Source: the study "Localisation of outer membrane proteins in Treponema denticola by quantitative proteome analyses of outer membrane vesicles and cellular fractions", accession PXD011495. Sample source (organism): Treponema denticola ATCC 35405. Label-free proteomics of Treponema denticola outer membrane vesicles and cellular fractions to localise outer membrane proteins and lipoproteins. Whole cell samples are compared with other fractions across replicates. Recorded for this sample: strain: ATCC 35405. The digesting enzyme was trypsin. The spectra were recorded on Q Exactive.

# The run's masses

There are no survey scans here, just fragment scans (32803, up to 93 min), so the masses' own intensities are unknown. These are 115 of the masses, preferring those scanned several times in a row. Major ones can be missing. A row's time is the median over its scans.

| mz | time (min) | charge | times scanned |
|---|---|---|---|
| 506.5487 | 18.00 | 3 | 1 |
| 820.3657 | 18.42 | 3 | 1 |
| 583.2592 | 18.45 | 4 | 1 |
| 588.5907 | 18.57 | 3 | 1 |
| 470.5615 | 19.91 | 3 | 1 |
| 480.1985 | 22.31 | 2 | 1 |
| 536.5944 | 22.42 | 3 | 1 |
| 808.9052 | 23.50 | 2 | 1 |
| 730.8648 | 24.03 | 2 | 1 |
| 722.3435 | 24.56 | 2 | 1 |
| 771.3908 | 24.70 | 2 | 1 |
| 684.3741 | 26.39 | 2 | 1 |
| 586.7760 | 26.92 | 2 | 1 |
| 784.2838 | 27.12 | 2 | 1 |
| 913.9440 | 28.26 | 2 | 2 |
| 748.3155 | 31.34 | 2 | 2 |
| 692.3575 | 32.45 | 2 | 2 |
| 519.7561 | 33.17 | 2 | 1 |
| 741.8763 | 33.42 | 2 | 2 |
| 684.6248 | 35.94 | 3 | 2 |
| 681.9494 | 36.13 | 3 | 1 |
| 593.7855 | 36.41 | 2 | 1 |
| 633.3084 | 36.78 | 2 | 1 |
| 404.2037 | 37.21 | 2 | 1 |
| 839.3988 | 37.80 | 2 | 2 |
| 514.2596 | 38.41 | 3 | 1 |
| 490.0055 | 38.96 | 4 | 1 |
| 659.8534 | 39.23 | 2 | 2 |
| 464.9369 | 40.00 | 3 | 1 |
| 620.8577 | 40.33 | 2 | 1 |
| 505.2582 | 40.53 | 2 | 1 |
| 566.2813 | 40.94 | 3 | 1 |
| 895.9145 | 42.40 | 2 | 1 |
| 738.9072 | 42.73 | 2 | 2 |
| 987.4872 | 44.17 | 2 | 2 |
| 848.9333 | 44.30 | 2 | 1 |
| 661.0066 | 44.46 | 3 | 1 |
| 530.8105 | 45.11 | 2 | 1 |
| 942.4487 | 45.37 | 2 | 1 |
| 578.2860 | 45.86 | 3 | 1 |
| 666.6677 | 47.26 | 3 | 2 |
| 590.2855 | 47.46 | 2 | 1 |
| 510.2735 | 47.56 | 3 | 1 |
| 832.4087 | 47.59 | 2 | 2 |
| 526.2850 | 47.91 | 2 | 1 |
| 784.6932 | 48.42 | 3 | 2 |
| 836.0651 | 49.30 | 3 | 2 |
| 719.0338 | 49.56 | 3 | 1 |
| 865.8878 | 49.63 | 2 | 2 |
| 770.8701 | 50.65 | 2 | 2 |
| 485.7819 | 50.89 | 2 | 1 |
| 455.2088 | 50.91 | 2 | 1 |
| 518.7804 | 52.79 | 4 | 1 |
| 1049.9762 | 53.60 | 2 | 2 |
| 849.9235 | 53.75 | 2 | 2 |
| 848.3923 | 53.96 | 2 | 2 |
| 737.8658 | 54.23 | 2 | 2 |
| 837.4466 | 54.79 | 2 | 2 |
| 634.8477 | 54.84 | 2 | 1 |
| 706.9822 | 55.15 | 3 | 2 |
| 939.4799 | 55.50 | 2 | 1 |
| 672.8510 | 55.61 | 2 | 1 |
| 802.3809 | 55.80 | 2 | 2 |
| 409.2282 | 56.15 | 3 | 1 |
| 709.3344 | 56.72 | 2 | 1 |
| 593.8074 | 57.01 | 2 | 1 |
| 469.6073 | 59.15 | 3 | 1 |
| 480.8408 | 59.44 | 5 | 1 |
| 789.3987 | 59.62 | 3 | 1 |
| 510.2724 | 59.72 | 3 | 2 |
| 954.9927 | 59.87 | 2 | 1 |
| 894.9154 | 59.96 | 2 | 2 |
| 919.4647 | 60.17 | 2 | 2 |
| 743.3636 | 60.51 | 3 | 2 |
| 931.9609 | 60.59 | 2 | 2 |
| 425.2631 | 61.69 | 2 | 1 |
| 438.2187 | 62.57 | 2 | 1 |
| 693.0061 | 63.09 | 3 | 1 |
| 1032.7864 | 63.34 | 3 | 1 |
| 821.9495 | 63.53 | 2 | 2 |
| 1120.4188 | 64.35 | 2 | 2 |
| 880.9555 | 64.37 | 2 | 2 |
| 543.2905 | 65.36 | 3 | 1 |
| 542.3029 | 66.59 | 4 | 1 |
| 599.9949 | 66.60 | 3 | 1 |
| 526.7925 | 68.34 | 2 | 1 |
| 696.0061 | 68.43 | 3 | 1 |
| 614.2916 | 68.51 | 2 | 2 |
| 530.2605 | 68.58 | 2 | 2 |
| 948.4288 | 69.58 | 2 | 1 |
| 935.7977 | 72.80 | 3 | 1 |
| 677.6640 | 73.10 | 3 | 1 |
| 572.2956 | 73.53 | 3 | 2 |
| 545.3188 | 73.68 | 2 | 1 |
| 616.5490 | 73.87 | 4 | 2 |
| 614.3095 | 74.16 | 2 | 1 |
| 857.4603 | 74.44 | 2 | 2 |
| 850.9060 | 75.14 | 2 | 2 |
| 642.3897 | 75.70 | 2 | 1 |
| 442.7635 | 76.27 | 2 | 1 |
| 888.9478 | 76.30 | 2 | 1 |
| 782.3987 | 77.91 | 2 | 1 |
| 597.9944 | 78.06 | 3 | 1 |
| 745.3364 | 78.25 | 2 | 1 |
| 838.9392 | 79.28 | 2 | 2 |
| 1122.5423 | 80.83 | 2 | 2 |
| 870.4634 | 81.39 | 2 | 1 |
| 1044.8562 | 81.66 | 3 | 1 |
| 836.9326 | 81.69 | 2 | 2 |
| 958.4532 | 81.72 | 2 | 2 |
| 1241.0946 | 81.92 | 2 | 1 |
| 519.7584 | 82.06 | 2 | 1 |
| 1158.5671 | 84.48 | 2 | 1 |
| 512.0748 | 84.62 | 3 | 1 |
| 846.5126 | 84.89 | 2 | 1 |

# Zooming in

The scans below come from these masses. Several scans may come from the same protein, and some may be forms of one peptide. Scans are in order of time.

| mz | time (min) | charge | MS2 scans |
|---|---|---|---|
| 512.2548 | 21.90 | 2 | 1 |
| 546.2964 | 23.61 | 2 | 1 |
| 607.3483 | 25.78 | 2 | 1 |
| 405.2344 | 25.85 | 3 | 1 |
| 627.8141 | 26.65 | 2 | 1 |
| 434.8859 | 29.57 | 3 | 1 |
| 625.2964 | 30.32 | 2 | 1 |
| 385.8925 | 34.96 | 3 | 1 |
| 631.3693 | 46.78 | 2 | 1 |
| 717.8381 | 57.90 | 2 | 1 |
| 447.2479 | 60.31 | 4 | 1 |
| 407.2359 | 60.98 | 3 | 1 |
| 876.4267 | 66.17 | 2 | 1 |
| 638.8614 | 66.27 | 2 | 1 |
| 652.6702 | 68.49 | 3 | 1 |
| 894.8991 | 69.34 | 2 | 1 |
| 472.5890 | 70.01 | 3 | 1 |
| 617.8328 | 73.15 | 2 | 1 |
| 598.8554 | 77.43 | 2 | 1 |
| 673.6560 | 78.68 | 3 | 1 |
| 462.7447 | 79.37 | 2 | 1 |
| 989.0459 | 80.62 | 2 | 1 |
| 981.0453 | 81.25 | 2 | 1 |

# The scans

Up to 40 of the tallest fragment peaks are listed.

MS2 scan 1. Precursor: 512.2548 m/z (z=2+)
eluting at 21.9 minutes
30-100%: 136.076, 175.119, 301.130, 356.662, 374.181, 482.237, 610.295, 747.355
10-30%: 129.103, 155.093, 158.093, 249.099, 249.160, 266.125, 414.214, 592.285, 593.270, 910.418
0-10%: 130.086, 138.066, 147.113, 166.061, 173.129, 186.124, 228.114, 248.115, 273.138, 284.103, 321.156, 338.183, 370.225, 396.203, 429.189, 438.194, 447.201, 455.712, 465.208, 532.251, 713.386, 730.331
Labelled peaks: Imm-Y (136.076), y1-NH3 (158.093), y1 (175.119), a2 (249.160), int. HQ (266.125), int. YH (301.130), y2-NH3 (321.156), y2 (338.183), y6^2 (374.181), b3-H2O (396.203), b3 (414.214), int. YHQ (429.189), y7-NH3^2 (447.201), y7^2 (455.712), y4-NH3 (465.208), y4 (482.237), y5-H2O (592.285), y5-NH3 (593.270), y5 (610.295), y6-NH3 (730.331), y6 (747.355), y7 (910.418)
Best hit: IYHQGSYR (99%)

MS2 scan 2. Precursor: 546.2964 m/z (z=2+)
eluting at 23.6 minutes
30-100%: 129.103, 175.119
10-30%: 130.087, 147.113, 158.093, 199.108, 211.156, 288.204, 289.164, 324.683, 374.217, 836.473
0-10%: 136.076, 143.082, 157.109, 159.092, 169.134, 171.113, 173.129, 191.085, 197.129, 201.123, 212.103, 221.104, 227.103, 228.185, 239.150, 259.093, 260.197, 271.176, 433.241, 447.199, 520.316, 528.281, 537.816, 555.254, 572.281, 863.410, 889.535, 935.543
Labelled peaks: y1-H2O (129.103), y1-NH3 (130.087), Imm-Y (136.076), y1 (147.113), b4-NH3^2 (221.104), y2 (260.197), y4 (520.316), b5-NH3 (555.254), b5 (572.281)
Best hit: KNQSNPYLK (75%); something unlisted (25%)

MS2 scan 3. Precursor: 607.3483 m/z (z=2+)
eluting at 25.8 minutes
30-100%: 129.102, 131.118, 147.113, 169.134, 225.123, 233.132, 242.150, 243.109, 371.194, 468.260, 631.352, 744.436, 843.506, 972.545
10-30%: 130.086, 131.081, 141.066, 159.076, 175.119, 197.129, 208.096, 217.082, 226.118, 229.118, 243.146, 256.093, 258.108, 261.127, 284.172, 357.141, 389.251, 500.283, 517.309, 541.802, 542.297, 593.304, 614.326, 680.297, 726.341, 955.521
Labelled peaks: y1-H2O (129.102), y1-NH3 (130.086), y1 (147.113), b2-NH3 (225.123), int. EV (229.118), b2 (242.150), int. NQ (243.109), int. NK (243.146), int. QE (258.108), b3 (371.194), y3 (389.251), y4-NH3 (500.283), y4 (517.309), y9-H2O^2 (541.802), y9-NH3^2 (542.297), y5-NH3 (614.326), y5 (631.352), y6 (744.436), y7 (843.506), y8-NH3 (955.521), y8 (972.545)
Best hit: LQEVLNQNKK (99%)

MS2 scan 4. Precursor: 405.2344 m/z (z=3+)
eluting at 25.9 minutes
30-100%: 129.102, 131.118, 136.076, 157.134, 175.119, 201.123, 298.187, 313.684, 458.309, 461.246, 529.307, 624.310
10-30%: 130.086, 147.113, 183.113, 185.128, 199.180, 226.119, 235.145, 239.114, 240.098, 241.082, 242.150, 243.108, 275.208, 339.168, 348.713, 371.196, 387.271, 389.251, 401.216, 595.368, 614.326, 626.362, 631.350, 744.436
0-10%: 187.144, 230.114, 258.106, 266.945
Same neutral mass as scan 3, in a different charge state and at about the same time. The peaks in common include that scan's b2, b3, y1, y3, y5 and y6.
Labelled peaks: y1-H2O (129.102), y1-NH3 (130.086), y1 (147.113), b2 (242.150), y2 (275.208), b3 (371.196), y3 (389.251), y5-NH3 (614.326), y5 (631.350), y6 (744.436)
Best hit: LQEVLNQNKK (99%)

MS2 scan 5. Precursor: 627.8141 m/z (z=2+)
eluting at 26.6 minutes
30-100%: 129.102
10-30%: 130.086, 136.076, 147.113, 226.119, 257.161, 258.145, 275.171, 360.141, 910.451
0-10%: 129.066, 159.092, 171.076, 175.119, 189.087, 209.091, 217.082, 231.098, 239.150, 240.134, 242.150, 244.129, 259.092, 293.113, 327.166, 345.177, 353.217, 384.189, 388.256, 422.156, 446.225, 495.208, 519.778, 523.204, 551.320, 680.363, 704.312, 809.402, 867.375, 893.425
Labelled peaks: y1-H2O (129.102), y1-NH3 (130.086), Imm-Y (136.076), y1 (147.113), a2 (189.087), b2 (217.082), int. TE (231.098), int. LQ (242.150), int. DK (244.129), y2-H2O (257.161), y2-NH3 (258.145), int. EE (259.092), y2 (275.171), int. EY (293.113), b3-H2O (327.166), b3 (345.177), int. TEE (360.141), y3 (388.256), int. EEY (422.156), b4 (446.225), y8^2 (519.778), int. TEEY (523.204), y4 (551.320), y5 (680.363), b6 (704.312), y6 (809.402), b7 (867.375), y7-NH3 (893.425), y7 (910.451)
Best hit: TDKTEEYLQK (99%)

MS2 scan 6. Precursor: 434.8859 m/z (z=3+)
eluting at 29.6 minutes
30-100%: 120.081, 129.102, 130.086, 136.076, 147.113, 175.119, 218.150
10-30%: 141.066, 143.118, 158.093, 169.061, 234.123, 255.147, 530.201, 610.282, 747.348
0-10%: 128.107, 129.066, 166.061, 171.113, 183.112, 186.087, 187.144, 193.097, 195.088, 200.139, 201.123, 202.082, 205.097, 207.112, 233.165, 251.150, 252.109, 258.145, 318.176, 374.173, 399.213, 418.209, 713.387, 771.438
Labelled peaks: y1-H2O (129.102), y1-NH3 (130.086), Imm-Y (136.076), y1 (147.113), a2 (158.093), b2-NH3 (169.061), b2 (186.087), y2-H2O (200.139), y2-NH3 (201.123), y2 (218.150), int. HGG (252.109), int. SGI (258.145), y7^2 (374.173), y6 (610.282), y7 (747.348)
Best hit: ANSGIIHGGYDAK (90%)

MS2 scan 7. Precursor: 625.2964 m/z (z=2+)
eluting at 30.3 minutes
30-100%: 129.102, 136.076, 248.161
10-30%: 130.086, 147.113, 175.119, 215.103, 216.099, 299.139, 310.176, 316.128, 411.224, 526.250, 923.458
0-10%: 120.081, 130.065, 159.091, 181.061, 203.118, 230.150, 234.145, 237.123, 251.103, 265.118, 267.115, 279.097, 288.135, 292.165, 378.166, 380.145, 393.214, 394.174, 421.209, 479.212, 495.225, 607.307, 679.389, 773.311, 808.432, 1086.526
Labelled peaks: Imm-Y (136.076), y1 (175.119), a2 (299.139), y5 (679.389), y6 (808.432), y7 (923.458), y8 (1086.526)
Best hit: YYDENYVKR (99%)

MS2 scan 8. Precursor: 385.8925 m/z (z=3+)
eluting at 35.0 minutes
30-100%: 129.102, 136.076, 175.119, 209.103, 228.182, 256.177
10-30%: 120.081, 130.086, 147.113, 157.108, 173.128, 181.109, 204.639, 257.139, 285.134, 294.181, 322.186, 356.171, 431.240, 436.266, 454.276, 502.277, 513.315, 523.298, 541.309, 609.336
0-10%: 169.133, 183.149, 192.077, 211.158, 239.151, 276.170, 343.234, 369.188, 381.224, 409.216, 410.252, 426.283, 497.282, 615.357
Labelled peaks: b2-NH3^2 (120.081), y1-H2O (129.102), y1-NH3 (130.086), y1 (147.113), int. AH-CO (181.109), int. AH (209.103), a2 (228.182), b2-NH3 (239.151), b2 (256.177), int. HF-CO (257.139), y2-H2O (276.170), int. HF (285.134), y2 (294.181), int. IAH (322.186), int. AHF (356.171), int. SIAH (409.216), a4 (426.283), y3 (431.240), b4-H2O (436.266), b4 (454.276), y4 (502.277), a5 (513.315), b5-H2O (523.298), b5 (541.309), y5 (615.357)
Best hit: RVPTSIAHFK (99%)

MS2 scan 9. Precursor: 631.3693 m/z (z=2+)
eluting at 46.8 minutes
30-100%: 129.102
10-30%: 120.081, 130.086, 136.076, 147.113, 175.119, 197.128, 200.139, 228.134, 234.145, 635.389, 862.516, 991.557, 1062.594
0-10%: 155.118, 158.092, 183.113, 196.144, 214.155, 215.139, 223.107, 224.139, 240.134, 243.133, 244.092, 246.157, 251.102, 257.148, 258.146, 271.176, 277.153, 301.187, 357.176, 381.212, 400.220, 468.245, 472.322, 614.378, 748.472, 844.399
Labelled peaks: Imm-Y (136.076), y1-NH3 (158.092), y1 (175.119), b2-NH3 (183.113), b2 (200.139), y2 (246.157), b3 (271.176), int. ENI (357.176), b4 (400.220), y4 (472.322), y5 (635.389), y6 (748.472), y7 (862.516), y8 (991.557), y9 (1062.594)
Best hit: AKAENIYLIAR (99%)

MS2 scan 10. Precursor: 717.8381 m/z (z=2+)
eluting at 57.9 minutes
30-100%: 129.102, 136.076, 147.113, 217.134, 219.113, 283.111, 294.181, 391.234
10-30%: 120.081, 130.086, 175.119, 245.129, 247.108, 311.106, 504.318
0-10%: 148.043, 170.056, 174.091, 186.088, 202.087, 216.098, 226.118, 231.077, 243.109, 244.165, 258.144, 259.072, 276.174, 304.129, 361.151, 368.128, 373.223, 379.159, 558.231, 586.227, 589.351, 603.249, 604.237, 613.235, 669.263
Labelled peaks: Imm-F (120.081), y1-H2O (129.102), y1-NH3 (130.086), Imm-Y (136.076), y1 (147.113), int. GQ (186.088), int. NT (216.098), int. PF-CO (217.134), int. QN (243.109), int. PF (245.129), b2-CH4SO (247.108), a2 (283.111), y2 (294.181), b3-CH4SO (304.129), b2 (311.106), b4-CH4SO (361.151), b3 (368.128), y3-H2O (373.223), int. NTY (379.159), y3 (391.234), y4 (504.318), b6-CH4SO (603.249)
Best hit: M[Oxidation]YGGQNTYIPFK (99%)

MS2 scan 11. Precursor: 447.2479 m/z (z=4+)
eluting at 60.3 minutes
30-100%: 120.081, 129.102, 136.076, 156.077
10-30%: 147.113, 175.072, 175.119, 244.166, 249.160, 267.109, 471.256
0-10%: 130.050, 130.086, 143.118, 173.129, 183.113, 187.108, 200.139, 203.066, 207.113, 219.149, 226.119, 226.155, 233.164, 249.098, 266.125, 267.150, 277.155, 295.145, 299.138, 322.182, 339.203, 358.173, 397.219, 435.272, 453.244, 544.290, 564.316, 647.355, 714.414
Labelled peaks: Imm-F (120.081), y1-H2O (129.102), y1-NH3 (130.086), Imm-Y (136.076), y1 (147.113), a2 (200.139), y2-H2O (226.155), y2 (244.166), int. YL-CO (249.160), int. YL (277.155), b3-NH3 (339.203), int. NDK (358.173), int. LNDK (471.256), y6 (714.414)
Best hit: NLKEFYYLNDKLPK as its M+1 isotope (60%); something unlisted (40%)

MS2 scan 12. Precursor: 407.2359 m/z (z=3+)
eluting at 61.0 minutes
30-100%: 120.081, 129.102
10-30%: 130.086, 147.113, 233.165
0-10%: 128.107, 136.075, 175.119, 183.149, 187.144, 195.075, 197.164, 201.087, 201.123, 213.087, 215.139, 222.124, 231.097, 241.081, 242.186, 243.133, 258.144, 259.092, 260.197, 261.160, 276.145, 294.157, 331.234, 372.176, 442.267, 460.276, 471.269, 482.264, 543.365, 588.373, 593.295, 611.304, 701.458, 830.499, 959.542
Labelled peaks: Imm-F (120.081), y1-H2O (129.102), y1-NH3 (130.086), y1 (147.113), int. EA (201.087), int. IE-CO (215.139), int. EE-CO (231.097), a2 (233.165), int. EE-H2O (241.081), y2-H2O (242.186), int. IE (243.133), int. KE (258.144), int. EE (259.092), y2 (260.197), b2 (261.160), y3 (331.234), int. IEE (372.176), y4-H2O (442.267), y4 (460.276), y8-H2O^2 (471.269), y5 (588.373), y6 (701.458), y7 (830.499), y8 (959.542)
Best hit: FIEELKEALK (99%)

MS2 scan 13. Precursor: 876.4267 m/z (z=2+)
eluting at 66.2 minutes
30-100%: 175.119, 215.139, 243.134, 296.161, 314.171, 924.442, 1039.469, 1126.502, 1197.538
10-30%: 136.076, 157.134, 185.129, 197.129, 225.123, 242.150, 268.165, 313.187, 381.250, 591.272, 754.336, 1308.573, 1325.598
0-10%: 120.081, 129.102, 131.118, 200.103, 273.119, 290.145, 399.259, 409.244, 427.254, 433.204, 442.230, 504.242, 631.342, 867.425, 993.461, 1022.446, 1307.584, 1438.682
Labelled peaks: -
Best hit: no peptide assigned

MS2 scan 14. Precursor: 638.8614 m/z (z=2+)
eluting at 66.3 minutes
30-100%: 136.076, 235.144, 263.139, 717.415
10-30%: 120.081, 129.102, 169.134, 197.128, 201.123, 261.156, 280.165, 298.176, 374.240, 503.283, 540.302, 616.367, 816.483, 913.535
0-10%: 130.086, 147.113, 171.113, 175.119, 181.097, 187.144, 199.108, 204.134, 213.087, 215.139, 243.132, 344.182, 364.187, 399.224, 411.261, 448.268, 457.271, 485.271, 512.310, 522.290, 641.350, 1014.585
Labelled peaks: y1-H2O (129.102), y1-NH3 (130.086), Imm-Y (136.076), y1 (147.113), int. PV-CO (169.134), int. LG (171.113), int. TP-H2O (181.097), int. TL-CO (187.144), int. PV (197.128), int. TP (199.108), int. VT (201.123), y2 (204.134), int. TL (215.139), a2 (235.144), y3 (261.156), b2 (263.139), int. VTP-H2O (280.165), int. VTP (298.176), int. TLE (344.182), b3 (364.187), y4 (374.240), int. TPVT (399.224), int. PVTL (411.261), y9-H2O^2 (448.268), y9^2 (457.271), y5-H2O (485.271), y5 (503.283), int. PVTLE (540.302), y6 (616.367), y7 (717.415), y8 (816.483), y9 (913.535), y10 (1014.585)
Best hit: YVTPVTLELGGK (99%)

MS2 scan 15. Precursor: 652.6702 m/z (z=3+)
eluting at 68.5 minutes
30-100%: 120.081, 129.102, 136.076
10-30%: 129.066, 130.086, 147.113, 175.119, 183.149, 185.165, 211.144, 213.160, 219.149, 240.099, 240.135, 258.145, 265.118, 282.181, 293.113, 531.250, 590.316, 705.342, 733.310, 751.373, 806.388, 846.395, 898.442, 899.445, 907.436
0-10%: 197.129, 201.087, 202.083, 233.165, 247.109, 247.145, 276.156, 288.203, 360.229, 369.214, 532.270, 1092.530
Labelled peaks: Imm-F (120.081), y1-H2O (129.102), y1-NH3 (130.086), Imm-Y (136.076), y1 (147.113), b2-H2O (240.135), b2 (258.145), y2 (276.156), int. PLA (282.181), int. PLAS (369.214), y5 (590.316), y6 (705.342), y7 (806.388), y8 (907.436)
Best hit: EKPLASYLFTTDSNIEK (90%)

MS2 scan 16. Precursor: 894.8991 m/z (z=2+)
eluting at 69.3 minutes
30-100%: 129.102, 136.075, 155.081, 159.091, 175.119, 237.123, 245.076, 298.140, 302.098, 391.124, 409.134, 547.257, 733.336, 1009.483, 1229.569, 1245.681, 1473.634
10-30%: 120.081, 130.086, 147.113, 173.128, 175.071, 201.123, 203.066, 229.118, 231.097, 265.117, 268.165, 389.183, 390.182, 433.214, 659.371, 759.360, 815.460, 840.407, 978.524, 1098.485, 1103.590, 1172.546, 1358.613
Labelled peaks: Imm-Y (136.075), Imm-W (159.091), int. SI-CO (173.128), a2 (175.071), y1 (175.119), int. SI (201.123), b2 (203.066), int. ID (229.118), int. DE (245.076), b3-H2O (298.140), int. DEG (302.098), y4 (433.214), y5 (547.257), y6 (733.336), y8 (1009.483), y9 (1172.546), y10 (1229.569), y11 (1358.613), y12 (1473.634)
Best hit: DSIDEGYIYWNNSGR (99%)

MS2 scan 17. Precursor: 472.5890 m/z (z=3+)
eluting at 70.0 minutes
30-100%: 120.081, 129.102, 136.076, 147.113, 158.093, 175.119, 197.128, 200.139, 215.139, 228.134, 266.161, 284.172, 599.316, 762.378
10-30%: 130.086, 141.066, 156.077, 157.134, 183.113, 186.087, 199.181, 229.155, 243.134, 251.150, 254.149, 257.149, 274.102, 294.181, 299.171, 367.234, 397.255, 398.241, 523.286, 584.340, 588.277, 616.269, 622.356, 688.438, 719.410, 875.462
Labelled peaks: y1-H2O (129.102), y1-NH3 (130.086), Imm-Y (136.076), y1 (147.113), a2 (215.139), b2 (243.134), y2-H2O (266.161), y2 (284.172), int. LNA (299.171), y3 (397.255), b5-H2O (523.286), y5 (599.316), y6 (762.378), y7 (875.462)
Best hit: ELLNALYSDLHK (99%)

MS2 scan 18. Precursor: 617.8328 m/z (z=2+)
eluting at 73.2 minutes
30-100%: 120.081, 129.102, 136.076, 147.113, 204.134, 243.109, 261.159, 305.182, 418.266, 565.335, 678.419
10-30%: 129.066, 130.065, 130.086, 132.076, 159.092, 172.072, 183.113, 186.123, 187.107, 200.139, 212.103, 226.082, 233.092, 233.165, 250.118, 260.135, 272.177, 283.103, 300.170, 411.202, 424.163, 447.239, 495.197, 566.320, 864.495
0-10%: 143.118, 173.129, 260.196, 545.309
Labelled peaks: Imm-F (120.081), b2 (129.066), y1-H2O (129.102), y1-NH3 (130.086), y1 (147.113), Imm-W (159.092), int. GN (172.072), y2-H2O (186.123), y2-NH3 (187.107), y2 (204.134), b3-NH3 (226.082), int. LF-CO (233.165), b3 (243.109), int. LF (261.159), int. WL-CO (272.177), int. WL (300.170), y3 (305.182), y4 (418.266), int. WLF (447.239), y5 (565.335), y6 (678.419), y7 (864.495)
Best hit: AGNQWLFLTGK (99%)

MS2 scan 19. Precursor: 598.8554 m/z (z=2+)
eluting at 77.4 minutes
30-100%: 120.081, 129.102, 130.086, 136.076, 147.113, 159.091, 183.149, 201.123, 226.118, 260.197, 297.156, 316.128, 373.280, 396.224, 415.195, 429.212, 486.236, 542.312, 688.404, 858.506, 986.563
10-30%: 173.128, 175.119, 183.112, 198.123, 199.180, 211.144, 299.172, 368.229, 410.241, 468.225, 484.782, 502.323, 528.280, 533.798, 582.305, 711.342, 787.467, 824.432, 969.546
Labelled peaks: y1-H2O (129.102), y1-NH3 (130.086), y1 (147.113), Imm-W (159.091), a2 (183.149), int. PQ-CO (198.123), b2 (211.144), int. PQ (226.118), y2 (260.197), int. PQA (297.156), int. QAV (299.172), int. WE (316.128), y3 (373.280), int. PQAV (396.224), b4 (410.241), int. VWE (415.195), int. WEL (429.212), y8-H2O^2 (484.782), int. AVWE (486.236), y4 (502.323), int. VWEL (528.280), y9-NH3^2 (533.798), y9^2 (542.312), int. PQAVW (582.305), y5 (688.404), int. PQAVWE (711.342), y6 (787.467), b7 (824.432), y7 (858.506), y8-NH3 (969.546), y8 (986.563)
Best hit: LPQAVWELIK (99%)

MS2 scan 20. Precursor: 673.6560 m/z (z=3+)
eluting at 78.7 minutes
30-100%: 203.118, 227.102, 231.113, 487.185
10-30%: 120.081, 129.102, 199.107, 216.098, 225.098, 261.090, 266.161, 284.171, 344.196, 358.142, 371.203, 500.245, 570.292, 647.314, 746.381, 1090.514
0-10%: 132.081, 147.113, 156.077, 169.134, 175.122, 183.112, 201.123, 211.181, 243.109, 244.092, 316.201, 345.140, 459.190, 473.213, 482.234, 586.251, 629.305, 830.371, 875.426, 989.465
Labelled peaks: -
Best hit: no peptide assigned

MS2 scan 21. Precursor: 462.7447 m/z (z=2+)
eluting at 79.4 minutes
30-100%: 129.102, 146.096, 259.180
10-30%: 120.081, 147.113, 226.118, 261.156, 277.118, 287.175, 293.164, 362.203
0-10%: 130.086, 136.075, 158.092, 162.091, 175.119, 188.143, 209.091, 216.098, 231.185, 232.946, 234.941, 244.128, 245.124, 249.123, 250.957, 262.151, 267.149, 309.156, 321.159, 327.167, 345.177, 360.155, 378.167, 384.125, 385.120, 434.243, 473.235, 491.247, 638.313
Labelled peaks: Imm-F (120.081), y1-H2O (129.102), y1-NH3 (130.086), y1 (147.113), y2-NH3 (244.128), a2 (259.180), y2 (261.156), b2 (287.175), y3-NH3 (345.177), int. FET-H2O (360.155), y3 (362.203), int. FET (378.167), b3 (434.243), y4-H2O (473.235), y4 (491.247), y5 (638.313)
Best hit: [Delta:H(2)C(2)]-IFFETNK (90%)

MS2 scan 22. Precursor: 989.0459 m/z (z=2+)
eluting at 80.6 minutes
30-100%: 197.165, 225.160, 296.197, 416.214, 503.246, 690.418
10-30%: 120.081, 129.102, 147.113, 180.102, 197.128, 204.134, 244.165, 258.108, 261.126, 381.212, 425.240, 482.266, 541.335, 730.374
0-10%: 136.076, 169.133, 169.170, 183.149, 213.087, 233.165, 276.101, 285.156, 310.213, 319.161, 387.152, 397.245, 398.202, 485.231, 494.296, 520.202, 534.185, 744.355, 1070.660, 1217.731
Labelled peaks: Imm-F (120.081), y1-H2O (129.102), y1 (147.113), b2-CH4SO (197.128), b2 (261.126), y3 (381.212), y4 (494.296), y6 (690.418), y10 (1070.660), y11 (1217.731)
Best hit: IM[Oxidation]QEEIFGPILPVISFK (90%)

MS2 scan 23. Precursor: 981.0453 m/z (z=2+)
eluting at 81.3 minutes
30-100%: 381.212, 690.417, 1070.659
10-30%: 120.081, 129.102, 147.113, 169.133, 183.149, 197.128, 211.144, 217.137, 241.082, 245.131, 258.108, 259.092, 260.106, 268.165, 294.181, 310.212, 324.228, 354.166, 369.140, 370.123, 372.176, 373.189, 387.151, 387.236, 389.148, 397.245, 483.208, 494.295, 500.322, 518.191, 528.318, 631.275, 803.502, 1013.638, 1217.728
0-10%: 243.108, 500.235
Against scan 22, this peptide measures about 16.00 Da lighter. The peaks in common include that scan's y1, y3, y4, y6, y10 and y11. Moved by the same mass: scan 22's b2 to 245.131.
Labelled peaks: Imm-F (120.081), y1-H2O (129.102), y1 (147.113), int. PV-CO (169.133), int. PI-CO (183.149), int. PV (197.128), int. PI (211.144), a2 (217.137), int. EE-H2O (241.082), b2 (245.131), int. QE (258.108), int. EE (259.092), int. MQ (260.106), int. GPI (268.165), y2 (294.181), int. LPV (310.212), int. PIL (324.228), int. EEI-H2O (354.166), int. QEE-H2O (369.140), int. EEI (372.176), b3 (373.189), y3 (381.212), int. QEE (387.151), int. MQE (389.148), int. PVIS (397.245), y4 (494.295), int. QEEI (500.235), int. MQEE (518.191), b5 (631.275), y6 (690.417), y7 (803.502), y9 (1013.638), y10 (1070.659), y11 (1217.728)
Best hit: IMQEEIFGPILPVISFK (99%)

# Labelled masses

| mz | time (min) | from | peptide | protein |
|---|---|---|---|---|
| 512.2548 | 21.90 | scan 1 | IYHQGSYR | Conserved domain protein (Q73KN5) |
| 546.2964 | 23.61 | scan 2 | KNQSNPYLK (uncertain) | Conserved domain protein (Q73KN5), if the peptide is right |
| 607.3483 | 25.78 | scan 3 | LQEVLNQNKK | Aldehyde dehydrogenase (Q73JU9) |
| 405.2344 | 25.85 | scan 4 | LQEVLNQNKK | Aldehyde dehydrogenase (Q73JU9) |
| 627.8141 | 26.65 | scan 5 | TDKTEEYLQK | secY |
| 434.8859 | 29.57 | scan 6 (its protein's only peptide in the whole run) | ANSGIIHGGYDAK | Oxidoreductase, FAD-dependent (Q73JD2) (rests on one peptide) |
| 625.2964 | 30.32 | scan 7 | YYDENYVKR | Conserved domain protein (Q73KN5) |
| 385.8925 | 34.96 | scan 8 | RVPTSIAHFK | Aldehyde dehydrogenase (Q73JU9) |
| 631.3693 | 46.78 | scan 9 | AKAENIYLIAR | Conserved domain protein (Q73KN5) |
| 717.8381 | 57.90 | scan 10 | M[Oxidation]YGGQNTYIPFK | secY |
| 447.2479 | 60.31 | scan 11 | NLKEFYYLNDKLPK as its M+1 isotope (uncertain) | Conserved domain protein (Q73KN5), if the peptide is right |
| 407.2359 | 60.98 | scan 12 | FIEELKEALK | Aldehyde dehydrogenase (Q73JU9) |
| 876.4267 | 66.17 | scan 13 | unknown | - |
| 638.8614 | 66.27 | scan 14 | YVTPVTLELGGK | Aldehyde dehydrogenase (Q73JU9) |
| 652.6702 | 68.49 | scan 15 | EKPLASYLFTTDSNIEK | Aldehyde dehydrogenase (Q73JU9) |
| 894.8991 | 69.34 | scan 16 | DSIDEGYIYWNNSGR | Conserved domain protein (Q73KN5) |
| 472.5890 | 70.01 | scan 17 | ELLNALYSDLHK | Aldehyde dehydrogenase (Q73JU9) |
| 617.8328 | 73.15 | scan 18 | AGNQWLFLTGK | Conserved domain protein (Q73KN5) |
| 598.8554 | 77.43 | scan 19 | LPQAVWELIK | secY |
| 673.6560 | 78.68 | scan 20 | unknown | - |
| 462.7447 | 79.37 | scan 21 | [Delta:H(2)C(2)]-IFFETNK | Aldehyde dehydrogenase (Q73JU9) |
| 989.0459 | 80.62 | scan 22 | IM[Oxidation]QEEIFGPILPVISFK | Aldehyde dehydrogenase (Q73JU9) |
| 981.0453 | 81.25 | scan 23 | IMQEEIFGPILPVISFK | Aldehyde dehydrogenase (Q73JU9) |

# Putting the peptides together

- Scans 1, 7, 9, 16 and 18: 5 peptides of Conserved domain protein (TDE_2182, Q73KN5). These scans cover residues 41-51, 405-415, 591-598, 626-634 and 641-655 of its 666 residues. Scans 2 and 11 may belong here too.
- Scans 3, 4, 8, 12, 14, 15, 17, 21, 22 and 23: 8 peptides of Aldehyde dehydrogenase (TDE_2512, Q73JU9). These scans cover residues 14-20, 34-55, 87-96, 204-215, 261-270, 331-347 and 360-376 of its 457 residues.
- Scans 5, 10 and 19: 3 peptides of Protein translocase subunit SecY (secY, Q73PL2). These scans cover residues 193-202, 251-262 and 350-359 of its 438 residues.